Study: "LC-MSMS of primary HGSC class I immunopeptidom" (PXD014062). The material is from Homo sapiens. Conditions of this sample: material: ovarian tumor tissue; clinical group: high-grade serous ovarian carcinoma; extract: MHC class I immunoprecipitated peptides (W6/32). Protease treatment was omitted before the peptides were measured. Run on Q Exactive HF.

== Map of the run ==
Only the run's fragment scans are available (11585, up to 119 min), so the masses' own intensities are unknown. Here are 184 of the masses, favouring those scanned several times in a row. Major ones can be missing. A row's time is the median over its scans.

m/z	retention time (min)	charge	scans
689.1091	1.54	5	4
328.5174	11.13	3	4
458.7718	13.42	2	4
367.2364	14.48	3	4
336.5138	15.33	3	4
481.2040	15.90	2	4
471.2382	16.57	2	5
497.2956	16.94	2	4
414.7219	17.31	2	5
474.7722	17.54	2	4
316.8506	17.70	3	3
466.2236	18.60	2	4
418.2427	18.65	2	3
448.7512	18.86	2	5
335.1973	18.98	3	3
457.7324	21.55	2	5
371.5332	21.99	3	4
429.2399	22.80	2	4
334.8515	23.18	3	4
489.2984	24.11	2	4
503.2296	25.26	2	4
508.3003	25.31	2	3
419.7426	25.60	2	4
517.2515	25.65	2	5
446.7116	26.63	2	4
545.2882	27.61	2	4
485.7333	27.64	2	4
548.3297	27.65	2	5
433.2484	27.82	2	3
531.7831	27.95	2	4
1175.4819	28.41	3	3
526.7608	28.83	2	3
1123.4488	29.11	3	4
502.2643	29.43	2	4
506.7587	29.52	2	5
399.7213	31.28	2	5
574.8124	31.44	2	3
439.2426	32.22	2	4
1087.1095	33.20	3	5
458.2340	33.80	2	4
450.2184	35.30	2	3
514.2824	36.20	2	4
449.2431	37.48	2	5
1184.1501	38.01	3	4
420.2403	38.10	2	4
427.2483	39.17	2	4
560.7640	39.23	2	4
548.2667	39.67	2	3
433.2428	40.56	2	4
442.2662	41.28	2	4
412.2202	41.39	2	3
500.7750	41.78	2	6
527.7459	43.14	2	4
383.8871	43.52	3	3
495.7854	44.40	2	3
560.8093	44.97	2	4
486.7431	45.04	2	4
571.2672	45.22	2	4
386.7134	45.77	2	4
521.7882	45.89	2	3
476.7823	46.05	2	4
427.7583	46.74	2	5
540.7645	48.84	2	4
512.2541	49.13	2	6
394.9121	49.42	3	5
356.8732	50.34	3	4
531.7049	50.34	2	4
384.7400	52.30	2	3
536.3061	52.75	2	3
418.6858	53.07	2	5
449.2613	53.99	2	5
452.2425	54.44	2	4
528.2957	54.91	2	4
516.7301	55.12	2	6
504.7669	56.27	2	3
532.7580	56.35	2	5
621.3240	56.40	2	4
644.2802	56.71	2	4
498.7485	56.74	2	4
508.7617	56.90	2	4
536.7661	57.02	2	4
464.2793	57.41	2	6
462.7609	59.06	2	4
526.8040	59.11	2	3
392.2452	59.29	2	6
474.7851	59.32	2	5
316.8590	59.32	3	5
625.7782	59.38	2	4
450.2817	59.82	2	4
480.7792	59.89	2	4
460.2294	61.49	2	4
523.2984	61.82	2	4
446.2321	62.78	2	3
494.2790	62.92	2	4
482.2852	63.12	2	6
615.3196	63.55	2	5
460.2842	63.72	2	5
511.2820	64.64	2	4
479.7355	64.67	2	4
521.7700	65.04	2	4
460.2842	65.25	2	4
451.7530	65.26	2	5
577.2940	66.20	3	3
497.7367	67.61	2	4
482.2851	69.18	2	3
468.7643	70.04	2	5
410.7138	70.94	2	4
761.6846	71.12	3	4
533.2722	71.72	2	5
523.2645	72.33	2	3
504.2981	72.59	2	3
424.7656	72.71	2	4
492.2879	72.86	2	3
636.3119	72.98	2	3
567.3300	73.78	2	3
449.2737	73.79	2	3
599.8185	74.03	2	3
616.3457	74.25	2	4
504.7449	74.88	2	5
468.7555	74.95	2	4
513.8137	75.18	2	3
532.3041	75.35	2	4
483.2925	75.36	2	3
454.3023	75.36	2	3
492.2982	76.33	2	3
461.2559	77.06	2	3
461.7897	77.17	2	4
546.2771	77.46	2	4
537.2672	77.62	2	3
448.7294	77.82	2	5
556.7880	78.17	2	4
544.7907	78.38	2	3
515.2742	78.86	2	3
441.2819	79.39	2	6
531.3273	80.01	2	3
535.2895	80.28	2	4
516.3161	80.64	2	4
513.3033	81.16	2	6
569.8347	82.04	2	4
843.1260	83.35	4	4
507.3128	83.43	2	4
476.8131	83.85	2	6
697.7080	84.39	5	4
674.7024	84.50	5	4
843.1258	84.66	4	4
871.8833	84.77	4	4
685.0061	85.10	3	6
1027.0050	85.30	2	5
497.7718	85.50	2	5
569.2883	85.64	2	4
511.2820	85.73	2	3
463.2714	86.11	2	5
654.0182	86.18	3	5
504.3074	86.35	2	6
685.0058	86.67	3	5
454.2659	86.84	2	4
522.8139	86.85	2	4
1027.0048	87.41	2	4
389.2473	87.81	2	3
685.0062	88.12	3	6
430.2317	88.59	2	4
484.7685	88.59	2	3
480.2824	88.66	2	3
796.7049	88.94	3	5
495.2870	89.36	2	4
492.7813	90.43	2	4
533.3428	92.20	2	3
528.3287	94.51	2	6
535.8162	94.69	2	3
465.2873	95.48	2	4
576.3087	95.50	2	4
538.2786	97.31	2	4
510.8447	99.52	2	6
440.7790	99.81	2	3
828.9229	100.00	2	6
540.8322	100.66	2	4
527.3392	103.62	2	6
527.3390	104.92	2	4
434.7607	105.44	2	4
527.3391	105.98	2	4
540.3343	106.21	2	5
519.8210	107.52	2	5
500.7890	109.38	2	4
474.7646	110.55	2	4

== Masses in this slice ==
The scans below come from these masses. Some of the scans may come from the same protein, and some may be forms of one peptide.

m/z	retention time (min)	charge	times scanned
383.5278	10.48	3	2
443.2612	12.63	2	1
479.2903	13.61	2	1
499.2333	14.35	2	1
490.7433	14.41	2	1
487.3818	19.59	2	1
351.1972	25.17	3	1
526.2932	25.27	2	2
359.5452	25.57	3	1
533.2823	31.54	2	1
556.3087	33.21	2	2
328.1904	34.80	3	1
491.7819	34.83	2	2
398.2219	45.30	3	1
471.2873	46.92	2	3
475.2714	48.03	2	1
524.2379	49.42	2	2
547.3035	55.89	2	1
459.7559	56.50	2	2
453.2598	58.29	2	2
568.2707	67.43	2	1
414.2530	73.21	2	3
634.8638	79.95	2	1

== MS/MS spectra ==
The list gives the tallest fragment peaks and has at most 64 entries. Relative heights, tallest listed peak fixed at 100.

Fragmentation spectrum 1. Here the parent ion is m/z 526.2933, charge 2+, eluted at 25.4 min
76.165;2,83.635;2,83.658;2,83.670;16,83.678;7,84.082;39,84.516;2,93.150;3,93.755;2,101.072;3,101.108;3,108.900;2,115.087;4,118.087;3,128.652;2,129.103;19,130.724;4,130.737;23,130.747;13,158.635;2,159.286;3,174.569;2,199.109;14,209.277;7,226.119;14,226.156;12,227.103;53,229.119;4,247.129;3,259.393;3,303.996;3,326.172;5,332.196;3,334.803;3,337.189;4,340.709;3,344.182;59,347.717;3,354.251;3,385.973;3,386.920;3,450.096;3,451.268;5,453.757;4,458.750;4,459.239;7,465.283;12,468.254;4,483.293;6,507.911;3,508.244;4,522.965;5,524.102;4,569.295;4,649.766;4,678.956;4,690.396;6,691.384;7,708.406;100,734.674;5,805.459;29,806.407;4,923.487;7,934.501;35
Putative IDs: {"KPKEPQPEV": "99%"}
Source protein: Monocarboxylate transporter 4 (SLC16A3, O15427)
Peak assignments:
76.165;2 "unassigned",83.635;2 "unassigned",83.658;2 "unassigned",83.670;16 "unassigned",83.678;7 "unassigned",84.082;39 "immonium K-NH3",84.516;2 "unassigned",93.150;3 "unassigned",93.755;2 "unassigned",101.072;3 "immonium Q",101.108;3 "a1",108.900;2 "unassigned",115.087;4 "unassigned",118.087;3 "y1",128.652;2 "unassigned",129.103;19 "unassigned",130.724;4 "unassigned",130.737;23 "unassigned",130.747;13 "unassigned",158.635;2 "unassigned",159.286;3 "unassigned",174.569;2 "unassigned",199.109;14 "int EP-CO",209.277;7 "unassigned",226.119;14 "int PQ",226.156;12 "b2",227.103;53 "int EP",229.119;4 "y2-H2O",247.129;3 "y2",259.393;3 "unassigned",303.996;3 "unassigned",326.172;5 "y3-H2O",332.196;3 "unassigned",334.803;3 "unassigned",337.189;4 "unassigned",340.709;3 "unassigned",344.182;59 "y3",347.717;3 "unassigned",354.251;3 "b3",385.973;3 "unassigned",386.920;3 "unassigned",450.096;3 "unassigned",451.268;5 "unassigned",453.757;4 "unassigned",458.750;4 "b8-H2O^2",459.239;7 "b8-NH3^2",465.283;12 "b4-H2O",468.254;4 "unassigned",483.293;6 "b4",507.911;3 "unassigned",508.244;4 "unassigned",522.965;5 "unassigned",524.102;4 "unassigned",569.295;4 "y5",649.766;4 "unassigned",678.956;4 "unassigned",690.396;6 "b6-H2O",691.384;7 "b6-NH3",708.406;100 "b6",734.674;5 "unassigned",805.459;29 "b7",806.407;4 "unassigned",923.487;7 "y8",934.501;35 "b8"

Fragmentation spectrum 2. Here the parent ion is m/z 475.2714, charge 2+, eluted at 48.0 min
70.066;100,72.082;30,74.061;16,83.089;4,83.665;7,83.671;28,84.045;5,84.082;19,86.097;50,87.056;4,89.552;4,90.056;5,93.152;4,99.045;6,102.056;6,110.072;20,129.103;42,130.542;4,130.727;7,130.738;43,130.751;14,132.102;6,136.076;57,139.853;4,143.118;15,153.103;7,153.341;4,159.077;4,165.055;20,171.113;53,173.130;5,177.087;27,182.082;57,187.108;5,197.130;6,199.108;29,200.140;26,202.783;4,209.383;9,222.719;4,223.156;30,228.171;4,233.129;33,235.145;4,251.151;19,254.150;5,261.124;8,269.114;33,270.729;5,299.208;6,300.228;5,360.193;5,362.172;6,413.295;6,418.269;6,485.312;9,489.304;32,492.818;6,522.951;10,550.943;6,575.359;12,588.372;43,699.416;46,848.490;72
Putative IDs: {"TPYVAKISA": "99%"}
Source protein: Bromo adjacent homology domain-containing 1 protein (BAHD1, Q8TBE0)
Peak assignments:
70.066;100 "immonium P",72.082;30 "immonium V",74.061;16 "a1",83.089;4 "unassigned",83.665;7 "unassigned",83.671;28 "unassigned",84.045;5 "unassigned",84.082;19 "immonium K-NH3",86.097;50 "immonium L/I",87.056;4 "unassigned",89.552;4 "unassigned",90.056;5 "y1",93.152;4 "unassigned",99.045;6 "unassigned",102.056;6 "unassigned",110.072;20 "unassigned",129.103;42 "unassigned",130.542;4 "unassigned",130.727;7 "unassigned",130.738;43 "unassigned",130.751;14 "unassigned",132.102;6 "unassigned",136.076;57 "immonium Y",139.853;4 "unassigned",143.118;15 "unassigned",153.103;7 "unassigned",153.341;4 "unassigned",159.077;4 "y2-H2O",165.055;20 "unassigned",171.113;53 "a2",173.130;5 "unassigned",177.087;27 "y2",182.082;57 "unassigned",187.108;5 "unassigned",197.130;6 "unassigned",199.108;29 "b2",200.140;26 "int AK",202.783;4 "unassigned",209.383;9 "unassigned",222.719;4 "unassigned",223.156;30 "unassigned",228.171;4 "unassigned",233.129;33 "int PY-CO",235.145;4 "unassigned",251.151;19 "unassigned",254.150;5 "unassigned",261.124;8 "int PY",269.114;33 "unassigned",270.729;5 "unassigned",299.208;6 "int VAK",300.228;5 "unassigned",360.193;5 "int PYV",362.172;6 "b3",413.295;6 "unassigned",418.269;6 "y4",485.312;9 "unassigned",489.304;32 "y5",492.818;6 "unassigned",522.951;10 "unassigned",550.943;6 "unassigned",575.359;12 "unassigned",588.372;43 "y6",699.416;46 "unassigned",848.490;72 "y8"

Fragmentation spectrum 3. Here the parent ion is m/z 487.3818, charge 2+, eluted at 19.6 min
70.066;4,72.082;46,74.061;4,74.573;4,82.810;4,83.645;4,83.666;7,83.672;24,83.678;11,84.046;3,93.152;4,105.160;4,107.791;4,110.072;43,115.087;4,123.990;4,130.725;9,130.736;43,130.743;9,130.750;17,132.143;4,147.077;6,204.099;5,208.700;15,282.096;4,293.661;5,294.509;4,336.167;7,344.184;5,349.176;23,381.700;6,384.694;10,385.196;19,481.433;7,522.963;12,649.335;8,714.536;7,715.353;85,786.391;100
Putative IDs: no confident match

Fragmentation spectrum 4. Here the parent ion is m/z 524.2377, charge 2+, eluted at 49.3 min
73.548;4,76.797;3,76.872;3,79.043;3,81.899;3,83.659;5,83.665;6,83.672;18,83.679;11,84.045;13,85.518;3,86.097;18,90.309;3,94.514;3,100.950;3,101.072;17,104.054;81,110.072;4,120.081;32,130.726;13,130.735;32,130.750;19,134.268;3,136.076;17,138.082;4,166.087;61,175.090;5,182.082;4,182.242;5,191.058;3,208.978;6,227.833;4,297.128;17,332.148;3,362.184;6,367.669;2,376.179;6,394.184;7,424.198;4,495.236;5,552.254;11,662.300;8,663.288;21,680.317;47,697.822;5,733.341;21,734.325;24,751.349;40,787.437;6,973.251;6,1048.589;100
Putative IDs: {"QQHSAQAMF": "99%"}
Source protein: Protein sel-1 homolog 1 (SEL1L, Q9UBV2)
Peak assignments:
73.548;4 "unassigned",76.797;3 "unassigned",76.872;3 "unassigned",79.043;3 "unassigned",81.899;3 "unassigned",83.659;5 "unassigned",83.665;6 "unassigned",83.672;18 "unassigned",83.679;11 "unassigned",84.045;13 "immonium Q-NH3",85.518;3 "unassigned",86.097;18 "unassigned",90.309;3 "unassigned",94.514;3 "unassigned",100.950;3 "unassigned",101.072;17 "a1",104.054;81 "immonium M",110.072;4 "immonium H",120.081;32 "immonium F",130.726;13 "unassigned",130.735;32 "unassigned",130.750;19 "unassigned",134.268;3 "unassigned",136.076;17 "unassigned",138.082;4 "unassigned",166.087;61 "y1",175.090;5 "unassigned",182.082;4 "unassigned",182.242;5 "unassigned",191.058;3 "unassigned",208.978;6 "unassigned",227.833;4 "unassigned",297.128;17 "y2",332.148;3 "b6-NH3^2",362.184;6 "unassigned",367.669;2 "b7-NH3^2",376.179;6 "b7^2",394.184;7 "b3",424.198;4 "int QHSA",495.236;5 "unassigned",552.254;11 "b5",662.300;8 "b6-H2O",663.288;21 "b6-NH3",680.317;47 "b6",697.822;5 "unassigned",733.341;21 "b7-H2O",734.325;24 "b7-NH3",751.349;40 "b7",787.437;6 "unassigned",973.251;6 "unassigned",1048.589;100 "unassigned"

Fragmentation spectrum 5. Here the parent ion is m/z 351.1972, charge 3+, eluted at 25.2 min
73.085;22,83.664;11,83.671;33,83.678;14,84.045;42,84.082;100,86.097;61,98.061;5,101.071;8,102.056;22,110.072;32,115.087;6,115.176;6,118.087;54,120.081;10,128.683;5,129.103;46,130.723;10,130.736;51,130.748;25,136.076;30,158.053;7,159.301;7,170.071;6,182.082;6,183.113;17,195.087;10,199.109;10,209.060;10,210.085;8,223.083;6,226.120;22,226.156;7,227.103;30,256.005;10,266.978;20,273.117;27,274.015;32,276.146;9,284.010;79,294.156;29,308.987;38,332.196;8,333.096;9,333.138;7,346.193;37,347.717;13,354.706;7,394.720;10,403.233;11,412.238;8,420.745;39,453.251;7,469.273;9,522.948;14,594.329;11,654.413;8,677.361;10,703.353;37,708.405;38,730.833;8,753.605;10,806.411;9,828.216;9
Same neutral mass as scan 1, at another charge and at about the same time. Recurring here: that scan's b2, b6 and y1.
Putative IDs: {"KPKEPQPEV": "90%"}
Source protein: Monocarboxylate transporter 4 (SLC16A3, O15427)
Peak assignments:
73.085;22 "unassigned",83.664;11 "unassigned",83.671;33 "unassigned",83.678;14 "unassigned",84.045;42 "immonium E-H2O",84.082;100 "immonium K-NH3",86.097;61 "unassigned",98.061;5 "unassigned",101.071;8 "immonium Q",102.056;22 "immonium E",110.072;32 "unassigned",115.087;6 "unassigned",115.176;6 "unassigned",118.087;54 "y1",120.081;10 "unassigned",128.683;5 "unassigned",129.103;46 "unassigned",130.723;10 "unassigned",130.736;51 "unassigned",130.748;25 "unassigned",136.076;30 "unassigned",158.053;7 "unassigned",159.301;7 "unassigned",170.071;6 "unassigned",182.082;6 "unassigned",183.113;17 "unassigned",195.087;10 "unassigned",199.109;10 "unassigned",209.060;10 "unassigned",210.085;8 "unassigned",223.083;6 "unassigned",226.120;22 "unassigned",226.156;7 "b2",227.103;30 "unassigned",256.005;10 "unassigned",266.978;20 "unassigned",273.117;27 "unassigned",274.015;32 "unassigned",276.146;9 "unassigned",284.010;79 "unassigned",294.156;29 "unassigned",308.987;38 "unassigned",332.196;8 "unassigned",333.096;9 "unassigned",333.138;7 "unassigned",346.193;37 "b6-NH3^2",347.717;13 "unassigned",354.706;7 "b6^2",394.720;10 "b7-NH3^2",403.233;11 "b7^2",412.238;8 "unassigned",420.745;39 "unassigned",453.251;7 "unassigned",469.273;9 "unassigned",522.948;14 "unassigned",594.329;11 "unassigned",654.413;8 "unassigned",677.361;10 "unassigned",703.353;37 "unassigned",708.405;38 "b6",730.833;8 "unassigned",753.605;10 "unassigned",806.411;9 "unassigned",828.216;9 "unassigned"

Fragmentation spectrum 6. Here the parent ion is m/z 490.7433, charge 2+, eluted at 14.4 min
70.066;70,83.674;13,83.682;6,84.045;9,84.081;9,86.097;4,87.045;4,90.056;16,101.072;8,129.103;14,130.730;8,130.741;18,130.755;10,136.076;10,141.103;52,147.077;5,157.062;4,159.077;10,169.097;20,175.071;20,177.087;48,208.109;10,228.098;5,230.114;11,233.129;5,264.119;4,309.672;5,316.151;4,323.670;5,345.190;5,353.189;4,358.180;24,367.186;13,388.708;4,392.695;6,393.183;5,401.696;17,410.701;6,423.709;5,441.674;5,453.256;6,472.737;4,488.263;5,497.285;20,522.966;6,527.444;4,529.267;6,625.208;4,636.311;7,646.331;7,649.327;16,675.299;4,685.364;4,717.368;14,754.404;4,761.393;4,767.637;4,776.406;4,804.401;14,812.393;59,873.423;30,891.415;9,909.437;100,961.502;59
Putative IDs: {"APYRTQSSA": "99%"}
Source protein: RNA-binding protein 14 (RBM14, Q96PK6)
Peak assignments:
70.066;70 "immonium P",83.674;13 "unassigned",83.682;6 "unassigned",84.045;9 "immonium Q-NH3",84.081;9 "unassigned",86.097;4 "unassigned",87.045;4 "unassigned",90.056;16 "y1",101.072;8 "immonium Q",129.103;14 "unassigned",130.730;8 "unassigned",130.741;18 "unassigned",130.755;10 "unassigned",136.076;10 "immonium Y",141.103;52 "a2",147.077;5 "int SS-CO",157.062;4 "int SS-H2O",159.077;10 "y2-H2O",169.097;20 "b2",175.071;20 "int SS",177.087;48 "y2",208.109;10 "unassigned",228.098;5 "unassigned",230.114;11 "int TQ",233.129;5 "unassigned",264.119;4 "y3",309.672;5 "unassigned",316.151;4 "unassigned",323.670;5 "unassigned",345.190;5 "unassigned",353.189;4 "unassigned",358.180;24 "unassigned",367.186;13 "unassigned",388.708;4 "unassigned",392.695;6 "unassigned",393.183;5 "unassigned",401.696;17 "unassigned",410.701;6 "unassigned",423.709;5 "unassigned",441.674;5 "unassigned",453.256;6 "unassigned",472.737;4 "unassigned",488.263;5 "b4",497.285;20 "unassigned",522.966;6 "unassigned",527.444;4 "unassigned",529.267;6 "unassigned",625.208;4 "unassigned",636.311;7 "unassigned",646.331;7 "int PYRTQ",649.327;16 "y6",675.299;4 "unassigned",685.364;4 "unassigned",717.368;14 "b6",754.404;4 "unassigned",761.393;4 "unassigned",767.637;4 "unassigned",776.406;4 "a7",804.401;14 "b7",812.393;59 "y7",873.423;30 "b8-H2O",891.415;9 "unassigned",909.437;100 "y8",961.502;59 "unassigned"

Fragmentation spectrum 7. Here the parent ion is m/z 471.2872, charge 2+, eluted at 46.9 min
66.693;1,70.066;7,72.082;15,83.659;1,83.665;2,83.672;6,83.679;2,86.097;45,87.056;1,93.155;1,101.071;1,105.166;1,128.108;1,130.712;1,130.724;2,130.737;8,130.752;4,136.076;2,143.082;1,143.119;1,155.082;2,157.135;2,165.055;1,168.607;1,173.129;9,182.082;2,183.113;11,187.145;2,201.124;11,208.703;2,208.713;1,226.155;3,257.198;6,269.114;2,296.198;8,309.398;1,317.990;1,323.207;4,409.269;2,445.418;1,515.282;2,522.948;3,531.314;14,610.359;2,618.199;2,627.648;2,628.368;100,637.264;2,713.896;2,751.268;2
Putative IDs: {"ISLPKGVVE": "30%", "SLLEGKPVV": "15%"}
Peak assignments (top candidate):
66.693;1 "unassigned",70.066;7 "immonium P",72.082;15 "immonium V",83.659;1 "unassigned",83.665;2 "unassigned",83.672;6 "unassigned",83.679;2 "unassigned",86.097;45 "immonium L/I",87.056;1 "unassigned",93.155;1 "unassigned",101.071;1 "unassigned",105.166;1 "unassigned",128.108;1 "unassigned",130.712;1 "unassigned",130.724;2 "unassigned",130.737;8 "unassigned",130.752;4 "unassigned",136.076;2 "unassigned",143.082;1 "unassigned",143.119;1 "unassigned",155.082;2 "unassigned",157.135;2 "unassigned",165.055;1 "unassigned",168.607;1 "unassigned",173.129;9 "a2",182.082;2 "unassigned",183.113;11 "b2-H2O",187.145;2 "unassigned",201.124;11 "b2",208.703;2 "unassigned",208.713;1 "unassigned",226.155;3 "int PK",257.198;6 "unassigned",269.114;2 "unassigned",296.198;8 "b3-H2O",309.398;1 "unassigned",317.990;1 "unassigned",323.207;4 "unassigned",409.269;2 "unassigned",445.418;1 "unassigned",515.282;2 "unassigned",522.948;3 "unassigned",531.314;14 "y5",610.359;2 "y6-H2O",618.199;2 "unassigned",627.648;2 "unassigned",628.368;100 "y6",637.264;2 "unassigned",713.896;2 "unassigned",751.268;2 "unassigned"

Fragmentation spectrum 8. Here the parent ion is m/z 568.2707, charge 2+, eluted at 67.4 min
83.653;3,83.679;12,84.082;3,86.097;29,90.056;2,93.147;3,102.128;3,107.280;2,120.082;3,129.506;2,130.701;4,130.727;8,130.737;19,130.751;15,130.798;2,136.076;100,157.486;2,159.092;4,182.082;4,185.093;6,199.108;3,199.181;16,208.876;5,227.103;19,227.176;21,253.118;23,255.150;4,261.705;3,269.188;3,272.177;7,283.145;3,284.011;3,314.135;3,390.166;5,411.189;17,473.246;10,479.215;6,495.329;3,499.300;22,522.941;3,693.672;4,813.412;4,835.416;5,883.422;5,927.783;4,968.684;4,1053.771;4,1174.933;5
Putative IDs: {"ILMDPSPEYA": "99%"}
Source protein: DNA (cytosine-5)-methyltransferase 1 (DNMT1, P26358)
Peak assignments:
83.653;3 "unassigned",83.679;12 "unassigned",84.082;3 "unassigned",86.097;29 "immonium L/I",90.056;2 "y1",93.147;3 "unassigned",102.128;3 "unassigned",107.280;2 "unassigned",120.082;3 "unassigned",129.506;2 "unassigned",130.701;4 "unassigned",130.727;8 "unassigned",130.737;19 "unassigned",130.751;15 "unassigned",130.798;2 "unassigned",136.076;100 "immonium Y",157.486;2 "unassigned",159.092;4 "unassigned",182.082;4 "unassigned",185.093;6 "int PS",199.108;3 "int PE-CO",199.181;16 "a2",208.876;5 "unassigned",227.103;19 "int PE",227.176;21 "b2",253.118;23 "y2",255.150;4 "unassigned",261.705;3 "unassigned",269.188;3 "unassigned",272.177;7 "unassigned",283.145;3 "unassigned",284.011;3 "unassigned",314.135;3 "int SPE",390.166;5 "int PEY",411.189;17 "int PSPE",473.246;10 "b4",479.215;6 "y4",495.329;3 "unassigned",499.300;22 "unassigned",522.941;3 "unassigned",693.672;4 "unassigned",813.412;4 "unassigned",835.416;5 "unassigned",883.422;5 "b8",927.783;4 "unassigned",968.684;4 "unassigned",1053.771;4 "unassigned",1174.933;5 "unassigned"

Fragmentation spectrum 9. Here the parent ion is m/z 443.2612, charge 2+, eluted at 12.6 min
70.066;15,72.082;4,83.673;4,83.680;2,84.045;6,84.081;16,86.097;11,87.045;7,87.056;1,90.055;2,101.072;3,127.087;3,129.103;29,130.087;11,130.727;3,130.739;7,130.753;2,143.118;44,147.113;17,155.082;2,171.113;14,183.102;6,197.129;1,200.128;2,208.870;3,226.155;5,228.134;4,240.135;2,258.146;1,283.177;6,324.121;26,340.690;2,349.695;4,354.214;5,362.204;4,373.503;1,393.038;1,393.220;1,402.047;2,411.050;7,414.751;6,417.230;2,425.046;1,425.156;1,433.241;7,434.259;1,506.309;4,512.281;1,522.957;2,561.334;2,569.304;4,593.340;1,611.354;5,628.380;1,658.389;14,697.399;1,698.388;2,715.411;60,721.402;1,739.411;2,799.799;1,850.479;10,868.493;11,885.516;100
Putative IDs: {"GLGPKASQK": "99%"}
Source protein: H/ACA ribonucleoprotein complex subunit DKC1 (DKC1, O60832)
Peak assignments:
70.066;15 "immonium P",72.082;4 "unassigned",83.673;4 "unassigned",83.680;2 "unassigned",84.045;6 "immonium Q-NH3",84.081;16 "immonium K-NH3",86.097;11 "immonium L/I",87.045;7 "unassigned",87.056;1 "unassigned",90.055;2 "unassigned",101.072;3 "immonium Q",127.087;3 "int GP-CO",129.103;29 "y1-H2O",130.087;11 "y1-NH3",130.727;3 "unassigned",130.739;7 "unassigned",130.753;2 "unassigned",143.118;44 "a2",147.113;17 "y1",155.082;2 "int GP",171.113;14 "b2",183.102;6 "unassigned",197.129;1 "unassigned",200.128;2 "unassigned",208.870;3 "unassigned",226.155;5 "int PK",228.134;4 "b3",240.135;2 "unassigned",258.146;1 "y2-NH3",283.177;6 "int GPK",324.121;26 "unassigned",340.690;2 "unassigned",349.695;4 "y7-NH3^2",354.214;5 "int GPKA",362.204;4 "y3",373.503;1 "unassigned",393.038;1 "unassigned",393.220;1 "unassigned",402.047;2 "unassigned",411.050;7 "unassigned",414.751;6 "y8^2",417.230;2 "unassigned",425.046;1 "unassigned",425.156;1 "unassigned",433.241;7 "y4",434.259;1 "p-H2O^2",506.309;4 "b6-H2O",512.281;1 "int PKASQ",522.957;2 "unassigned",561.334;2 "y5",569.304;4 "unassigned",593.340;1 "b7-H2O",611.354;5 "b7",628.380;1 "unassigned",658.389;14 "y6",697.399;1 "y7-H2O",698.388;2 "y7-NH3",715.411;60 "y7",721.402;1 "b8-H2O",739.411;2 "b8",799.799;1 "unassigned",850.479;10 "unassigned",868.493;11 "unassigned",885.516;100 "p"

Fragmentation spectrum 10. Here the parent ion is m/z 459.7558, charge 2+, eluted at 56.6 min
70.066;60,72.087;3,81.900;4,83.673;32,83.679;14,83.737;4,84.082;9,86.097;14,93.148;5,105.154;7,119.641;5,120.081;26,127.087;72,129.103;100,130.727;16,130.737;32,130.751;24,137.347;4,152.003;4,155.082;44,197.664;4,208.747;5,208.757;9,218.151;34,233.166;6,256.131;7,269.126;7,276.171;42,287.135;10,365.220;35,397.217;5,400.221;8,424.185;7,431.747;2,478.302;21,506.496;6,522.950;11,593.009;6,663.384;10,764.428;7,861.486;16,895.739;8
Putative IDs: {"GPTNAIFKA": "99%"}
Source protein: Poly(rC)-binding protein 1 (PCBP1, Q15365) (or a close relative)
Peak assignments:
70.066;60 "immonium P",72.087;3 "unassigned",81.900;4 "unassigned",83.673;32 "unassigned",83.679;14 "unassigned",83.737;4 "unassigned",84.082;9 "immonium K-NH3",86.097;14 "immonium L/I",93.148;5 "unassigned",105.154;7 "unassigned",119.641;5 "unassigned",120.081;26 "immonium F",127.087;72 "a2",129.103;100 "unassigned",130.727;16 "unassigned",130.737;32 "unassigned",130.751;24 "unassigned",137.347;4 "unassigned",152.003;4 "unassigned",155.082;44 "b2",197.664;4 "unassigned",208.747;5 "unassigned",208.757;9 "unassigned",218.151;34 "y2",233.166;6 "unassigned",256.131;7 "b3",269.126;7 "int TNA-H2O",276.171;42 "int FK",287.135;10 "int TNA",365.220;35 "y3",397.217;5 "unassigned",400.221;8 "int TNAI",424.185;7 "b5-NH3",431.747;2 "unassigned",478.302;21 "y4",506.496;6 "unassigned",522.950;11 "unassigned",593.009;6 "unassigned",663.384;10 "y6",764.428;7 "y7",861.486;16 "y8",895.739;8 "unassigned"

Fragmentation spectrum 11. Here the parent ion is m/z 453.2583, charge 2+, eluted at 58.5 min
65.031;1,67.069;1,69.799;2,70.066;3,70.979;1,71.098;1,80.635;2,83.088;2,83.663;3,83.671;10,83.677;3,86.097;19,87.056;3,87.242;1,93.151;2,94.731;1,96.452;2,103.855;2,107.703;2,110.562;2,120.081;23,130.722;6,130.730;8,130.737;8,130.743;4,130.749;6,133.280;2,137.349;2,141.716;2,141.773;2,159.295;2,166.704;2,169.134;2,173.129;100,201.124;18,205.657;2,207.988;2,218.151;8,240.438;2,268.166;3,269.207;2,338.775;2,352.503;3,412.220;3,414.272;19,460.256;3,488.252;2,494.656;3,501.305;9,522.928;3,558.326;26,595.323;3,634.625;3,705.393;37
Putative IDs: {"SLFGSPVAK": "99%"}
Source protein: Myocardin-related transcription factor B (MRTFB, Q9ULH7)
Peak assignments:
65.031;1 "unassigned",67.069;1 "unassigned",69.799;2 "unassigned",70.066;3 "immonium P",70.979;1 "unassigned",71.098;1 "unassigned",80.635;2 "unassigned",83.088;2 "unassigned",83.663;3 "unassigned",83.671;10 "unassigned",83.677;3 "unassigned",86.097;19 "immonium L/I",87.056;3 "unassigned",87.242;1 "unassigned",93.151;2 "unassigned",94.731;1 "unassigned",96.452;2 "unassigned",103.855;2 "unassigned",107.703;2 "unassigned",110.562;2 "unassigned",120.081;23 "immonium F",130.722;6 "unassigned",130.730;8 "unassigned",130.737;8 "unassigned",130.743;4 "unassigned",130.749;6 "unassigned",133.280;2 "unassigned",137.349;2 "unassigned",141.716;2 "unassigned",141.773;2 "unassigned",159.295;2 "unassigned",166.704;2 "unassigned",169.134;2 "unassigned",173.129;100 "a2",201.124;18 "b2",205.657;2 "unassigned",207.988;2 "unassigned",218.151;8 "y2",240.438;2 "unassigned",268.166;3 "int PVA",269.207;2 "unassigned",338.775;2 "unassigned",352.503;3 "unassigned",412.220;3 "unassigned",414.272;19 "y4",460.256;3 "unassigned",488.252;2 "unassigned",494.656;3 "unassigned",501.305;9 "y5",522.928;3 "unassigned",558.326;26 "y6",595.323;3 "unassigned",634.625;3 "unassigned",705.393;37 "y7"

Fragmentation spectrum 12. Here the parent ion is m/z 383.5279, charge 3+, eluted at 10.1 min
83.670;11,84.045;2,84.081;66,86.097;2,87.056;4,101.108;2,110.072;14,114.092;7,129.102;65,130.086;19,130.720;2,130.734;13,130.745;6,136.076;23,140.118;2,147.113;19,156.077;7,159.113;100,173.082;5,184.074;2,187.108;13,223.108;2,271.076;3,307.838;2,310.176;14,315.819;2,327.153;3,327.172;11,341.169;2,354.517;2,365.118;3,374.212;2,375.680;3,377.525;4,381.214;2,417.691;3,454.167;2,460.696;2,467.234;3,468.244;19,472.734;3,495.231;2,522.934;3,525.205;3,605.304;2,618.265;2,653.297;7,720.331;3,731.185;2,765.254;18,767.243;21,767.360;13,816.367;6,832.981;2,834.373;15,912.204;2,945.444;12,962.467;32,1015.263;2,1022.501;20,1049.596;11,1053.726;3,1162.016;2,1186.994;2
Putative IDs: {"SVKNDHSAYK": "99%"}
Source protein: Cytoplasmic FMR1-interacting protein 1 (CYFIP1, Q7L576) (or a close relative)
Peak assignments:
83.670;11 "unassigned",84.045;2 "unassigned",84.081;66 "immonium K-NH3",86.097;2 "unassigned",87.056;4 "immonium N",101.108;2 "immonium K",110.072;14 "immonium H",114.092;7 "unassigned",129.102;65 "y1-H2O",130.086;19 "y1-NH3",130.720;2 "unassigned",130.734;13 "unassigned",130.745;6 "unassigned",136.076;23 "immonium Y",140.118;2 "unassigned",147.113;19 "y1",156.077;7 "unassigned",159.113;100 "a2",173.082;5 "unassigned",184.074;2 "unassigned",187.108;13 "b2",223.108;2 "unassigned",271.076;3 "unassigned",307.838;2 "unassigned",310.176;14 "y2",315.819;2 "unassigned",327.153;3 "unassigned",327.172;11 "unassigned",341.169;2 "b6^2",354.517;2 "y9^3",365.118;3 "unassigned",374.212;2 "unassigned",375.680;3 "b7-H2O^2",377.525;4 "p-H2O^3",381.214;2 "y3",417.691;3 "y7^2",454.167;2 "int NDHS",460.696;2 "unassigned",467.234;3 "unassigned",468.244;19 "y4",472.734;3 "y8-H2O^2",495.231;2 "int KNDH",522.934;3 "unassigned",525.205;3 "unassigned",605.304;2 "y5",618.265;2 "unassigned",653.297;7 "unassigned",720.331;3 "y6",731.185;2 "unassigned",765.254;18 "unassigned",767.243;21 "unassigned",767.360;13 "unassigned",816.367;6 "y7-H2O",832.981;2 "unassigned",834.373;15 "y7",912.204;2 "unassigned",945.444;12 "y8-NH3",962.467;32 "y8",1015.263;2 "unassigned",1022.501;20 "unassigned",1049.596;11 "unassigned",1053.726;3 "unassigned",1162.016;2 "unassigned",1186.994;2 "unassigned"

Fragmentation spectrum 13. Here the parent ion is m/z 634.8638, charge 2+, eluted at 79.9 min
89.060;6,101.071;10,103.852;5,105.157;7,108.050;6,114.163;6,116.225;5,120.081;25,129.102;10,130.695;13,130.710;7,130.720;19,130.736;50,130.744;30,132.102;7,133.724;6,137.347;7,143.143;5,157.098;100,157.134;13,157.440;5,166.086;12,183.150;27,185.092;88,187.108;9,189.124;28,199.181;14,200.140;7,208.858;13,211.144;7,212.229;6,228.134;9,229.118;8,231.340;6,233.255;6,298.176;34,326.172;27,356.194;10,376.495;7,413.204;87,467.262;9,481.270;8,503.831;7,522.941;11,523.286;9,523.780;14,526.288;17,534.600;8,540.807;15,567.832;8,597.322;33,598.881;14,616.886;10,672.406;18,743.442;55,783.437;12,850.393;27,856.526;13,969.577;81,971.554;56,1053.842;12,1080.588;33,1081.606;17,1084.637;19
Putative IDs: {"SPLDLAKLNQVA": "99%"}
Source protein: Poly(rC)-binding protein 1 (PCBP1, Q15365)
Peak assignments:
89.060;6 "unassigned",101.071;10 "immonium Q",103.852;5 "unassigned",105.157;7 "unassigned",108.050;6 "unassigned",114.163;6 "unassigned",116.225;5 "unassigned",120.081;25 "unassigned",129.102;10 "unassigned",130.695;13 "unassigned",130.710;7 "unassigned",130.720;19 "unassigned",130.736;50 "unassigned",130.744;30 "unassigned",132.102;7 "unassigned",133.724;6 "unassigned",137.347;7 "unassigned",143.143;5 "unassigned",157.098;100 "a2",157.134;13 "unassigned",157.440;5 "unassigned",166.086;12 "unassigned",183.150;27 "int PL-CO",185.092;88 "b2",187.108;9 "unassigned",189.124;28 "y2",199.181;14 "unassigned",200.140;7 "int AK",208.858;13 "unassigned",211.144;7 "int PL",212.229;6 "unassigned",228.134;9 "int LN",229.118;8 "int LD",231.340;6 "unassigned",233.255;6 "unassigned",298.176;34 "b3",326.172;27 "int PLD",356.194;10 "int LNQ",376.495;7 "unassigned",413.204;87 "b4",467.262;9 "unassigned",481.270;8 "unassigned",503.831;7 "unassigned",522.941;11 "unassigned",523.286;9 "unassigned",523.780;14 "unassigned",526.288;17 "b5",534.600;8 "unassigned",540.807;15 "b10^2",567.832;8 "unassigned",597.322;33 "b6",598.881;14 "unassigned",616.886;10 "unassigned",672.406;18 "y6",743.442;55 "y7",783.437;12 "unassigned",850.393;27 "unassigned",856.526;13 "y8",969.577;81 "unassigned",971.554;56 "y9",1053.842;12 "unassigned",1080.588;33 "unassigned",1081.606;17 "unassigned",1084.637;19 "y10"

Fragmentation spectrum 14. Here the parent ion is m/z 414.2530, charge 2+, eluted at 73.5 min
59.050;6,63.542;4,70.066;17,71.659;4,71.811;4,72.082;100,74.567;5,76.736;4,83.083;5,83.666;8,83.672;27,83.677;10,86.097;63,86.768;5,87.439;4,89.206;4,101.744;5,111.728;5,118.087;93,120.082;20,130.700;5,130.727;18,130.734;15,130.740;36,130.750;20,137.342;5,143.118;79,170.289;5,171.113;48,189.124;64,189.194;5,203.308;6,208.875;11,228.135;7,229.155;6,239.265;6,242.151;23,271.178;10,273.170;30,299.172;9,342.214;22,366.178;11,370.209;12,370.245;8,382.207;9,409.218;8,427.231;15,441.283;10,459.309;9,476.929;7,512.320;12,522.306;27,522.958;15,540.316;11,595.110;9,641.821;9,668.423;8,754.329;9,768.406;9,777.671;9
Putative IDs: {"GLAAGGIVAV": "95%"}
Source protein: Myocardin-related transcription factor B (MRTFB, Q9ULH7)
Peak assignments:
59.050;6 "unassigned",63.542;4 "unassigned",70.066;17 "unassigned",71.659;4 "unassigned",71.811;4 "unassigned",72.082;100 "immonium V",74.567;5 "unassigned",76.736;4 "unassigned",83.083;5 "unassigned",83.666;8 "unassigned",83.672;27 "unassigned",83.677;10 "unassigned",86.097;63 "immonium L/I",86.768;5 "unassigned",87.439;4 "unassigned",89.206;4 "unassigned",101.744;5 "unassigned",111.728;5 "unassigned",118.087;93 "y1",120.082;20 "unassigned",130.700;5 "unassigned",130.727;18 "unassigned",130.734;15 "unassigned",130.740;36 "unassigned",130.750;20 "unassigned",137.342;5 "unassigned",143.118;79 "a2",170.289;5 "unassigned",171.113;48 "b2",189.124;64 "y2",189.194;5 "unassigned",203.308;6 "unassigned",208.875;11 "unassigned",228.135;7 "int GGI",229.155;6 "unassigned",239.265;6 "unassigned",242.151;23 "b3",271.178;10 "unassigned",273.170;30 "unassigned",299.172;9 "int AGGI",342.214;22 "a5",366.178;11 "unassigned",370.209;12 "b5",370.245;8 "unassigned",382.207;9 "unassigned",409.218;8 "b6-H2O",427.231;15 "b6",441.283;10 "unassigned",459.309;9 "unassigned",476.929;7 "unassigned",512.320;12 "a7",522.306;27 "b7-H2O",522.958;15 "unassigned",540.316;11 "b7",595.110;9 "unassigned",641.821;9 "unassigned",668.423;8 "unassigned",754.329;9 "unassigned",768.406;9 "unassigned",777.671;9 "unassigned"

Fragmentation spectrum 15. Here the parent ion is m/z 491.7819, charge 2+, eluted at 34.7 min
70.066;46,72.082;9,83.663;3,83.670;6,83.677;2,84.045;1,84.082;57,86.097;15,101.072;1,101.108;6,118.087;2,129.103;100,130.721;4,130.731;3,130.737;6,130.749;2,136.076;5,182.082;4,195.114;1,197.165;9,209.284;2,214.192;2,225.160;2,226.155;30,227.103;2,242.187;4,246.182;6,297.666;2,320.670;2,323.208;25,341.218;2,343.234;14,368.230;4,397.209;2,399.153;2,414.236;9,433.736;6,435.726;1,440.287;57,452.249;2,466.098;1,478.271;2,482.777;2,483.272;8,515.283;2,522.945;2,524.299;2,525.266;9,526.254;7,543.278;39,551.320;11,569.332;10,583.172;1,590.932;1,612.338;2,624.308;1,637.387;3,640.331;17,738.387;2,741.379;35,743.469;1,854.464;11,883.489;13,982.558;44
Putative IDs: {"KIGDEPPKV": "99%"}
Source protein: Myeloid leukemia factor 1 (MLF1, P58340)
Peak assignments:
70.066;46 "immonium P",72.082;9 "immonium V",83.663;3 "unassigned",83.670;6 "unassigned",83.677;2 "unassigned",84.045;1 "immonium E-H2O",84.082;57 "immonium K-NH3",86.097;15 "immonium L/I",101.072;1 "unassigned",101.108;6 "a1",118.087;2 "y1",129.103;100 "unassigned",130.721;4 "unassigned",130.731;3 "unassigned",130.737;6 "unassigned",130.749;2 "unassigned",136.076;5 "unassigned",182.082;4 "unassigned",195.114;1 "int PP",197.165;9 "unassigned",209.284;2 "unassigned",214.192;2 "a2",225.160;2 "b2-NH3",226.155;30 "int PK",227.103;2 "int EP",242.187;4 "b2",246.182;6 "y2",297.666;2 "unassigned",320.670;2 "b6^2",323.208;25 "int PPK",341.218;2 "unassigned",343.234;14 "y3",368.230;4 "unassigned",397.209;2 "b4-NH3",399.153;2 "int GDEP",414.236;9 "b4",433.736;6 "unassigned",435.726;1 "unassigned",440.287;57 "y4",452.249;2 "int EPPK",466.098;1 "unassigned",478.271;2 "unassigned",482.777;2 "p-H2O^2",483.272;8 "p-NH3^2",515.283;2 "a5",522.945;2 "unassigned",524.299;2 "unassigned",525.266;9 "b5-H2O",526.254;7 "b5-NH3",543.278;39 "b5",551.320;11 "y5-H2O",569.332;10 "y5",583.172;1 "unassigned",590.932;1 "unassigned",612.338;2 "a6",624.308;1 "unassigned",637.387;3 "unassigned",640.331;17 "b6",738.387;2 "unassigned",741.379;35 "y7",743.469;1 "unassigned",854.464;11 "y8",883.489;13 "unassigned",982.558;44 "p"

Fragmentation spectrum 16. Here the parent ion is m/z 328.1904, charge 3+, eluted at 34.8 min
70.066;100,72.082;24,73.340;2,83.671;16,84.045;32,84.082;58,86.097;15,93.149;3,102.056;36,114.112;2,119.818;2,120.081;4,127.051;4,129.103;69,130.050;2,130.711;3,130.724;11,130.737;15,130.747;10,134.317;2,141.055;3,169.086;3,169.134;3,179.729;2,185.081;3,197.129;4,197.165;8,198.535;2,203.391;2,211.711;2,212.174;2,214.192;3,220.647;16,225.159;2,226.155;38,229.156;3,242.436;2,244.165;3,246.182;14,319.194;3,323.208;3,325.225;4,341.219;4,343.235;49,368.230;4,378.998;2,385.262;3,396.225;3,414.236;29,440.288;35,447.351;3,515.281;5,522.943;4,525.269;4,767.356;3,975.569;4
The same neutral mass as scan 15, in a different charge state and at about the same time. The peaks in common include scan 15's b4, y2, y3 and y4.
Putative IDs: {"KIGDEPPKV": "99%"}
Source protein: Myeloid leukemia factor 1 (MLF1, P58340)
Peak assignments:
70.066;100 "immonium P",72.082;24 "immonium V",73.340;2 "unassigned",83.671;16 "unassigned",84.045;32 "immonium E-H2O",84.082;58 "immonium K-NH3",86.097;15 "immonium L/I",93.149;3 "unassigned",102.056;36 "immonium E",114.112;2 "unassigned",119.818;2 "unassigned",120.081;4 "unassigned",127.051;4 "unassigned",129.103;69 "unassigned",130.050;2 "unassigned",130.711;3 "unassigned",130.724;11 "unassigned",130.737;15 "unassigned",130.747;10 "unassigned",134.317;2 "unassigned",141.055;3 "unassigned",169.086;3 "unassigned",169.134;3 "unassigned",179.729;2 "unassigned",185.081;3 "unassigned",197.129;4 "unassigned",197.165;8 "unassigned",198.535;2 "unassigned",203.391;2 "unassigned",211.711;2 "unassigned",212.174;2 "unassigned",214.192;3 "a2",220.647;16 "y4^2",225.159;2 "b2-NH3",226.155;38 "int PK",229.156;3 "y2-NH3",242.436;2 "unassigned",244.165;3 "unassigned",246.182;14 "y2",319.194;3 "unassigned",323.208;3 "int PPK",325.225;4 "y3-H2O",341.219;4 "unassigned",343.235;49 "y3",368.230;4 "unassigned",378.998;2 "unassigned",385.262;3 "unassigned",396.225;3 "b4-H2O",414.236;29 "b4",440.288;35 "y4",447.351;3 "unassigned",515.281;5 "unassigned",522.943;4 "unassigned",525.269;4 "b5-H2O",767.356;3 "unassigned",975.569;4 "unassigned"

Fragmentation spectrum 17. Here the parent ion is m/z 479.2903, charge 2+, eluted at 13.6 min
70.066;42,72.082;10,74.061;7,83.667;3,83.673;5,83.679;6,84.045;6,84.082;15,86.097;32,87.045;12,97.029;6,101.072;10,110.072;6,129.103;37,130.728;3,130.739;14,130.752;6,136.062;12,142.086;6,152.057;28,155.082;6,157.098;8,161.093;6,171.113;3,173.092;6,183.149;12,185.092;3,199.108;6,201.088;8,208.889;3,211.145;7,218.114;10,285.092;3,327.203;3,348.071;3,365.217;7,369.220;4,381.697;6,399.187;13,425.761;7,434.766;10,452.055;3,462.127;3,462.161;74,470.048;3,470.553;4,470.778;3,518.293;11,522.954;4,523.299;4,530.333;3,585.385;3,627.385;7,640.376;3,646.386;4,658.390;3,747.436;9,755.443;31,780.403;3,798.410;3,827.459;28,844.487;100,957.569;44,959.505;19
Putative IDs: {"LPTKATKQA": "99%"}
Source protein: Trinucleotide repeat-containing gene 18 protein (TNRC18, O15417)
Peak assignments:
70.066;42 "immonium P",72.082;10 "unassigned",74.061;7 "immonium T",83.667;3 "unassigned",83.673;5 "unassigned",83.679;6 "unassigned",84.045;6 "immonium Q-NH3",84.082;15 "immonium K-NH3",86.097;32 "immonium L/I",87.045;12 "unassigned",97.029;6 "unassigned",101.072;10 "immonium Q",110.072;6 "unassigned",129.103;37 "unassigned",130.728;3 "unassigned",130.739;14 "unassigned",130.752;6 "unassigned",136.062;12 "unassigned",142.086;6 "unassigned",152.057;28 "unassigned",155.082;6 "unassigned",157.098;8 "unassigned",161.093;6 "unassigned",171.113;3 "unassigned",173.092;6 "unassigned",183.149;12 "a2",185.092;3 "unassigned",199.108;6 "unassigned",201.088;8 "y2-NH3",208.889;3 "unassigned",211.145;7 "b2",218.114;10 "y2",285.092;3 "unassigned",327.203;3 "int PTK",348.071;3 "unassigned",365.217;7 "y7-H2O^2",369.220;4 "unassigned",381.697;6 "unassigned",399.187;13 "unassigned",425.761;7 "b8-H2O^2",434.766;10 "b8^2",452.055;3 "unassigned",462.127;3 "unassigned",462.161;74 "unassigned",470.048;3 "unassigned",470.553;4 "unassigned",470.778;3 "p-NH3^2",518.293;11 "y5",522.954;4 "unassigned",523.299;4 "unassigned",530.333;3 "unassigned",585.385;3 "unassigned",627.385;7 "int PTKATK",640.376;3 "unassigned",646.386;4 "y6",658.390;3 "unassigned",747.436;9 "y7",755.443;31 "unassigned",780.403;3 "unassigned",798.410;3 "unassigned",827.459;28 "y8-NH3",844.487;100 "y8",957.569;44 "p",959.505;19 "unassigned"

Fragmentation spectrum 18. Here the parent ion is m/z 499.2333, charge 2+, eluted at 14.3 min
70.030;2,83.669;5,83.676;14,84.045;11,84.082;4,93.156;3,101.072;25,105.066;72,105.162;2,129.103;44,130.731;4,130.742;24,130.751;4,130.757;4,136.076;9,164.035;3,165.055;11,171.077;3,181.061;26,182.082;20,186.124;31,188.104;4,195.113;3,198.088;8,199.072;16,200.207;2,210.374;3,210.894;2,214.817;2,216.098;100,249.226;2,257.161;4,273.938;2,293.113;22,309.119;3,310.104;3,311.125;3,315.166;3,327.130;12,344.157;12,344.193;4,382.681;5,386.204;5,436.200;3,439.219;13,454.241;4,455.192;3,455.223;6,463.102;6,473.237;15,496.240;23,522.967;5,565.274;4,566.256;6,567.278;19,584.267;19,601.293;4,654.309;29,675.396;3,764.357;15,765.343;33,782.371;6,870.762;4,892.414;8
Putative IDs: {"SQQSAGKEY": "99%"}
Source protein: H/ACA ribonucleoprotein complex subunit DKC1 (DKC1, O60832)
Peak assignments:
70.030;2 "unassigned",83.669;5 "unassigned",83.676;14 "unassigned",84.045;11 "immonium E-H2O",84.082;4 "immonium K-NH3",93.156;3 "unassigned",101.072;25 "immonium Q",105.066;72 "unassigned",105.162;2 "unassigned",129.103;44 "unassigned",130.731;4 "unassigned",130.742;24 "unassigned",130.751;4 "unassigned",130.757;4 "unassigned",136.076;9 "immonium Y",164.035;3 "unassigned",165.055;11 "unassigned",171.077;3 "unassigned",181.061;26 "unassigned",182.082;20 "y1",186.124;31 "int GK",188.104;4 "a2",195.113;3 "unassigned",198.088;8 "b2-H2O",199.072;16 "b2-NH3",200.207;2 "unassigned",210.374;3 "unassigned",210.894;2 "unassigned",214.817;2 "unassigned",216.098;100 "b2",249.226;2 "unassigned",257.161;4 "int AGK",273.938;2 "unassigned",293.113;22 "y2-H2O",309.119;3 "unassigned",310.104;3 "unassigned",311.125;3 "y2",315.166;3 "int GKE",327.130;12 "b3-NH3",344.157;12 "b3",344.193;4 "int SAGK",382.681;5 "y7-H2O^2",386.204;5 "int AGKE",436.200;3 "unassigned",439.219;13 "y3",454.241;4 "unassigned",455.192;3 "unassigned",455.223;6 "unassigned",463.102;6 "unassigned",473.237;15 "unassigned",496.240;23 "y4",522.967;5 "unassigned",565.274;4 "unassigned",566.256;6 "unassigned",567.278;19 "y5",584.267;19 "unassigned",601.293;4 "unassigned",654.309;29 "y6",675.396;3 "unassigned",764.357;15 "y7-H2O",765.343;33 "y7-NH3",782.371;6 "y7",870.762;4 "unassigned",892.414;8 "y8-H2O"

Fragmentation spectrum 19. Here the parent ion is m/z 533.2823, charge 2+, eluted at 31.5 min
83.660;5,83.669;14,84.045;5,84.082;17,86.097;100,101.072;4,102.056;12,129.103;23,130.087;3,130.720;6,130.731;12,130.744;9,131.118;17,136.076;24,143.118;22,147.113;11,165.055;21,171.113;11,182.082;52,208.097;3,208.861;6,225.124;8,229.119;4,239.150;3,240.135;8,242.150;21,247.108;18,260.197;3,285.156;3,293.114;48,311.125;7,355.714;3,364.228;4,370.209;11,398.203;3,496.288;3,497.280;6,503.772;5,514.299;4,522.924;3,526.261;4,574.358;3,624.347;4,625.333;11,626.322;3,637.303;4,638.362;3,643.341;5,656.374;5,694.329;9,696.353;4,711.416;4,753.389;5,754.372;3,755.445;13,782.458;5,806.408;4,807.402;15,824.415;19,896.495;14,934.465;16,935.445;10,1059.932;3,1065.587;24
Putative IDs: {"IQQKSAVEY": "99%"}
Source protein: E3 ubiquitin-protein ligase PDZRN3 (PDZRN3, Q9UPQ7) (or a close relative)
Peak assignments:
83.660;5 "unassigned",83.669;14 "unassigned",84.045;5 "immonium E-H2O",84.082;17 "immonium K-NH3",86.097;100 "immonium L/I",101.072;4 "immonium Q",102.056;12 "immonium E",129.103;23 "unassigned",130.087;3 "unassigned",130.720;6 "unassigned",130.731;12 "unassigned",130.744;9 "unassigned",131.118;17 "unassigned",136.076;24 "immonium Y",143.118;22 "int AV-CO",147.113;11 "unassigned",165.055;21 "unassigned",171.113;11 "int AV",182.082;52 "y1",208.097;3 "unassigned",208.861;6 "unassigned",225.124;8 "b2-NH3",229.119;4 "int VE",239.150;3 "unassigned",240.135;8 "unassigned",242.150;21 "b2",247.108;18 "unassigned",260.197;3 "unassigned",285.156;3 "unassigned",293.114;48 "y2-H2O",311.125;7 "y2",355.714;3 "unassigned",364.228;4 "unassigned",370.209;11 "b3",398.203;3 "unassigned",496.288;3 "unassigned",497.280;6 "unassigned",503.772;5 "unassigned",514.299;4 "unassigned",522.924;3 "unassigned",526.261;4 "unassigned",574.358;3 "unassigned",624.347;4 "unassigned",625.333;11 "unassigned",626.322;3 "unassigned",637.303;4 "unassigned",638.362;3 "b6-H2O",643.341;5 "unassigned",656.374;5 "b6",694.329;9 "unassigned",696.353;4 "y6",711.416;4 "unassigned",753.389;5 "unassigned",754.372;3 "unassigned",755.445;13 "b7",782.458;5 "unassigned",806.408;4 "y7-H2O",807.402;15 "unassigned",824.415;19 "y7",896.495;14 "unassigned",934.465;16 "y8-H2O",935.445;10 "y8-NH3",1059.932;3 "unassigned",1065.587;24 "unassigned"

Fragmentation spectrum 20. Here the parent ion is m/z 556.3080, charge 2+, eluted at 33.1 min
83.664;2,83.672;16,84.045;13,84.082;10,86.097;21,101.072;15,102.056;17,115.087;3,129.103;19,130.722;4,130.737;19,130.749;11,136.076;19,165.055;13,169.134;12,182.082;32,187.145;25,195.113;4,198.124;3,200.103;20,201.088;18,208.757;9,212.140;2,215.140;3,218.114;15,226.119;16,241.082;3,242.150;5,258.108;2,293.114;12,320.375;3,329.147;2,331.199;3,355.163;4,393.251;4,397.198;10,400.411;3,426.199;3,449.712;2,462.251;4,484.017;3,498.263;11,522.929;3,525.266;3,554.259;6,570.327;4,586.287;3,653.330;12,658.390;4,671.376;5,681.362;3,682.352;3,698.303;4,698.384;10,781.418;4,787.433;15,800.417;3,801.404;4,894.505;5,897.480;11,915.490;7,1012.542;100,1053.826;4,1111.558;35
Putative IDs: {"VPQEAQKIQA": "99%"}
Source protein: Utrophin (UTRN, P46939)
Peak assignments:
83.664;2 "unassigned",83.672;16 "unassigned",84.045;13 "immonium E-H2O",84.082;10 "immonium K-NH3",86.097;21 "immonium L/I",101.072;15 "immonium Q",102.056;17 "immonium E",115.087;3 "unassigned",129.103;19 "unassigned",130.722;4 "unassigned",130.737;19 "unassigned",130.749;11 "unassigned",136.076;19 "unassigned",165.055;13 "unassigned",169.134;12 "a2",182.082;32 "unassigned",187.145;25 "unassigned",195.113;4 "unassigned",198.124;3 "unassigned",200.103;20 "y2-H2O",201.088;18 "y2-NH3",208.757;9 "unassigned",212.140;2 "unassigned",215.140;3 "unassigned",218.114;15 "y2",226.119;16 "unassigned",241.082;3 "unassigned",242.150;5 "unassigned",258.108;2 "unassigned",293.114;12 "unassigned",320.375;3 "unassigned",329.147;2 "int QEA",331.199;3 "y3",355.163;4 "int PQE",393.251;4 "unassigned",397.198;10 "unassigned",400.411;3 "unassigned",426.199;3 "int PQEA",449.712;2 "unassigned",462.251;4 "unassigned",484.017;3 "unassigned",498.263;11 "y9-NH3^2",522.929;3 "unassigned",525.266;3 "b5",554.259;6 "int PQEAQ",570.327;4 "y5-NH3",586.287;3 "unassigned",653.330;12 "b6",658.390;4 "y6",671.376;5 "unassigned",681.362;3 "unassigned",682.352;3 "int PQEAQK",698.303;4 "unassigned",698.384;10 "unassigned",781.418;4 "b7",787.433;15 "y7",800.417;3 "unassigned",801.404;4 "unassigned",894.505;5 "b8",897.480;11 "y8-H2O",915.490;7 "y8",1012.542;100 "y9",1053.826;4 "unassigned",1111.558;35 "unassigned"

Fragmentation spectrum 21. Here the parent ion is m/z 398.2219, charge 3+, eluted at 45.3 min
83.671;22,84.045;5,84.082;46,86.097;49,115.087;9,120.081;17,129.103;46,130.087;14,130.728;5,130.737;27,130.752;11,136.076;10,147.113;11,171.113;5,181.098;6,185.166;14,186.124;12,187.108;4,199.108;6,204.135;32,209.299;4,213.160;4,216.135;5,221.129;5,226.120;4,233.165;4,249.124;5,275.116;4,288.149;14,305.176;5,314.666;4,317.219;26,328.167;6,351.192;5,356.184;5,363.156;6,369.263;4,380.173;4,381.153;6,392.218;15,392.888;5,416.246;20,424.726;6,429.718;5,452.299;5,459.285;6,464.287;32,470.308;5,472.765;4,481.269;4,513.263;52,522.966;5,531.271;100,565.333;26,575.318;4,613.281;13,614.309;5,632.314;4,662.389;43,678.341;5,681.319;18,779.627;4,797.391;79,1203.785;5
Putative IDs: {"RMKDPTFLGK": "99%"}
Source protein: Protein TASOR 2 (TASOR2, Q5VWN6)
Peak assignments:
83.671;22 "unassigned",84.045;5 "unassigned",84.082;46 "immonium K-NH3",86.097;49 "immonium L/I",115.087;9 "unassigned",120.081;17 "immonium F",129.103;46 "y1-H2O",130.087;14 "y1-NH3",130.728;5 "unassigned",130.737;27 "unassigned",130.752;11 "unassigned",136.076;10 "unassigned",147.113;11 "y1",171.113;5 "int LG",181.098;6 "int PT-H2O",185.166;14 "unassigned",186.124;12 "y2-H2O",187.108;4 "y2-NH3",199.108;6 "int PT",204.135;32 "y2",209.299;4 "unassigned",213.160;4 "unassigned",216.135;5 "unassigned",221.129;5 "int TF-CO",226.120;4 "unassigned",233.165;4 "unassigned",249.124;5 "int TF",275.116;4 "unassigned",288.149;14 "b2",305.176;5 "unassigned",314.666;4 "b5^2",317.219;26 "y3",328.167;6 "unassigned",351.192;5 "unassigned",356.184;5 "b6-H2O^2",363.156;6 "unassigned",369.263;4 "unassigned",380.173;4 "unassigned",381.153;6 "unassigned",392.218;15 "p-H2O^3",392.888;5 "unassigned",416.246;20 "b3",424.726;6 "unassigned",429.718;5 "b7-H2O^2",452.299;5 "unassigned",459.285;6 "unassigned",464.287;32 "y4",470.308;5 "unassigned",472.765;4 "unassigned",481.269;4 "unassigned",513.263;52 "b4-H2O",522.966;5 "unassigned",531.271;100 "b4",565.333;26 "y5",575.318;4 "unassigned",613.281;13 "unassigned",614.309;5 "unassigned",632.314;4 "unassigned",662.389;43 "y6",678.341;5 "unassigned",681.319;18 "unassigned",779.627;4 "unassigned",797.391;79 "unassigned",1203.785;5 "unassigned"

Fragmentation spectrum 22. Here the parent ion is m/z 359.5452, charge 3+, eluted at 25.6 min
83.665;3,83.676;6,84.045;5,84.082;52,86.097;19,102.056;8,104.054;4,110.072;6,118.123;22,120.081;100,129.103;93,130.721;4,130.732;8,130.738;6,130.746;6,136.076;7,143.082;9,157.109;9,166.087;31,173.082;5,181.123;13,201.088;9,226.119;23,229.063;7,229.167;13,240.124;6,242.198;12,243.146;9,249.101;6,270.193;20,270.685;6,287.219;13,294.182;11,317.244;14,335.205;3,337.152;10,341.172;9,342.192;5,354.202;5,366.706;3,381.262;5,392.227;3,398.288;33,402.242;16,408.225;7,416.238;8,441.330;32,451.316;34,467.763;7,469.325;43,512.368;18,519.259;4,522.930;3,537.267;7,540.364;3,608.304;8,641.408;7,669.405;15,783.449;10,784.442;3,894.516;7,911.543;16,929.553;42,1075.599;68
Putative IDs: {"RLKAAENKF": "99%"}
Source protein: Choline transporter-like protein 2 (SLC44A2, Q8IWA5)
Peak assignments:
83.665;3 "unassigned",83.676;6 "unassigned",84.045;5 "immonium E-H2O",84.082;52 "immonium K-NH3",86.097;19 "immonium L/I",102.056;8 "immonium E",104.054;4 "unassigned",110.072;6 "unassigned",118.123;22 "unassigned",120.081;100 "immonium F",129.103;93 "unassigned",130.721;4 "unassigned",130.732;8 "unassigned",130.738;6 "unassigned",130.746;6 "unassigned",136.076;7 "unassigned",143.082;9 "unassigned",157.109;9 "unassigned",166.087;31 "y1",173.082;5 "unassigned",181.123;13 "unassigned",201.088;9 "unassigned",226.119;23 "unassigned",229.063;7 "unassigned",229.167;13 "unassigned",240.124;6 "unassigned",242.198;12 "a2",243.146;9 "unassigned",249.101;6 "unassigned",270.193;20 "b2",270.685;6 "b5^2",287.219;13 "unassigned",294.182;11 "y2",317.244;14 "unassigned",335.205;3 "b6^2",337.152;10 "unassigned",341.172;9 "unassigned",342.192;5 "unassigned",354.202;5 "unassigned",366.706;3 "unassigned",381.262;5 "b3-NH3",392.227;3 "b7^2",398.288;33 "b3",402.242;16 "unassigned",408.225;7 "y3",416.238;8 "unassigned",441.330;32 "a4",451.316;34 "b4-H2O",467.763;7 "unassigned",469.325;43 "b4",512.368;18 "a5",519.259;4 "y4-H2O",522.930;3 "unassigned",537.267;7 "y4",540.364;3 "b5",608.304;8 "y5",641.408;7 "a6",669.405;15 "b6",783.449;10 "b7",784.442;3 "unassigned",894.516;7 "b8-NH3",911.543;16 "b8",929.553;42 "unassigned",1075.599;68 "unassigned"

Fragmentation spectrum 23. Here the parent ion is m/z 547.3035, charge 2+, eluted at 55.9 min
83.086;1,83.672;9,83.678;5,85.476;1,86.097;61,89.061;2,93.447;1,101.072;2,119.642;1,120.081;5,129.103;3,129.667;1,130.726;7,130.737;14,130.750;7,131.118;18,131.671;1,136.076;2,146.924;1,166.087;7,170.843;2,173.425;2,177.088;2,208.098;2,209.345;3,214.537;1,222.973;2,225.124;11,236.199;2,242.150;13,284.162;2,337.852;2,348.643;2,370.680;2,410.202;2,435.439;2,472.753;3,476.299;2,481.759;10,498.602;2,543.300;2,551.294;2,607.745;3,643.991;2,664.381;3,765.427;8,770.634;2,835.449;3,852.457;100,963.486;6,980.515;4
Putative IDs: {"IQSTIRTQF": "99%"}
Source protein: Multidrug resistance-associated protein 1 (ABCC1, P33527)
Peak assignments:
83.086;1 "unassigned",83.672;9 "unassigned",83.678;5 "unassigned",85.476;1 "unassigned",86.097;61 "immonium L/I",89.061;2 "unassigned",93.447;1 "unassigned",101.072;2 "immonium Q",119.642;1 "unassigned",120.081;5 "immonium F",129.103;3 "unassigned",129.667;1 "unassigned",130.726;7 "unassigned",130.737;14 "unassigned",130.750;7 "unassigned",131.118;18 "unassigned",131.671;1 "unassigned",136.076;2 "unassigned",146.924;1 "unassigned",166.087;7 "y1",170.843;2 "unassigned",173.425;2 "unassigned",177.088;2 "unassigned",208.098;2 "unassigned",209.345;3 "unassigned",214.537;1 "unassigned",222.973;2 "unassigned",225.124;11 "b2-NH3",236.199;2 "unassigned",242.150;13 "b2",284.162;2 "unassigned",337.852;2 "unassigned",348.643;2 "unassigned",370.680;2 "unassigned",410.202;2 "unassigned",435.439;2 "unassigned",472.753;3 "unassigned",476.299;2 "unassigned",481.759;10 "y8-H2O^2",498.602;2 "unassigned",543.300;2 "unassigned",551.294;2 "y4",607.745;3 "unassigned",643.991;2 "unassigned",664.381;3 "y5",765.427;8 "y6",770.634;2 "unassigned",835.449;3 "unassigned",852.457;100 "y7",963.486;6 "y8-NH3",980.515;4 "y8"

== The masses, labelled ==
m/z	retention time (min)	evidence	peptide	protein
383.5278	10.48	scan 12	SVKNDHSAYK	CYFIP1 (or a close relative)
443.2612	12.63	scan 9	GLGPKASQK	DKC1
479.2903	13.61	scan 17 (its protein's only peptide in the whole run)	LPTKATKQA	TNRC18 (rests on one peptide)
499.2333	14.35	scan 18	SQQSAGKEY	DKC1
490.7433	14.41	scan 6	APYRTQSSA	RBM14
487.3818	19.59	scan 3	unknown	-
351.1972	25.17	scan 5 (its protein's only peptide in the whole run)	KPKEPQPEV	SLC16A3 (rests on one peptide)
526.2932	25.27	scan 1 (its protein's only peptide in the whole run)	KPKEPQPEV	SLC16A3 (rests on one peptide)
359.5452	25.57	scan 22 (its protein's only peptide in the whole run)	RLKAAENKF	SLC44A2 (rests on one peptide)
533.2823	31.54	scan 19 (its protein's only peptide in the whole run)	IQQKSAVEY	PDZRN3 (or a close relative) (rests on one peptide)
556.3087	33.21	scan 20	VPQEAQKIQA	UTRN
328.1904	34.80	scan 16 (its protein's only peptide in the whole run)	KIGDEPPKV	MLF1 (rests on one peptide)
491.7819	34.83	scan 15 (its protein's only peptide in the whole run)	KIGDEPPKV	MLF1 (rests on one peptide)
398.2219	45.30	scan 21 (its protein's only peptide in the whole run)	RMKDPTFLGK	TASOR2 (rests on one peptide)
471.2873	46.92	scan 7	ISLPKGVVE (only a guess)	-
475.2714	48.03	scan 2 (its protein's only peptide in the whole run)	TPYVAKISA	BAHD1 (rests on one peptide)
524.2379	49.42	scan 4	QQHSAQAMF	SEL1L
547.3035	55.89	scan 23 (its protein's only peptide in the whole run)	IQSTIRTQF	ABCC1 (rests on one peptide)
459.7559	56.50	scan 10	GPTNAIFKA	PCBP1 (or a close relative)
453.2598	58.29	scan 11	SLFGSPVAK	MRTFB
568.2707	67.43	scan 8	ILMDPSPEYA	DNMT1
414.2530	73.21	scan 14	GLAAGGIVAV	MRTFB
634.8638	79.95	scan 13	SPLDLAKLNQVA	PCBP1

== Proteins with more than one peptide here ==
- Scans 9 and 18: 2 peptides of H/ACA ribonucleoprotein complex subunit DKC1 (DKC1, O60832). These scans cover residues 145-153 and 381-389 of its 514 residues.
- Scans 10 and 13: 2 peptides of Poly(rC)-binding protein 1 (PCBP1, Q15365). These scans cover residues 63-71 and 231-242 of its 356 residues. 1 of the peptides could also come from a close relative.
- Scans 11 and 14: 2 peptides of Myocardin-related transcription factor B (MRTFB, Q9ULH7). These scans cover residues 429-438 and 859-867 of its 1088 residues.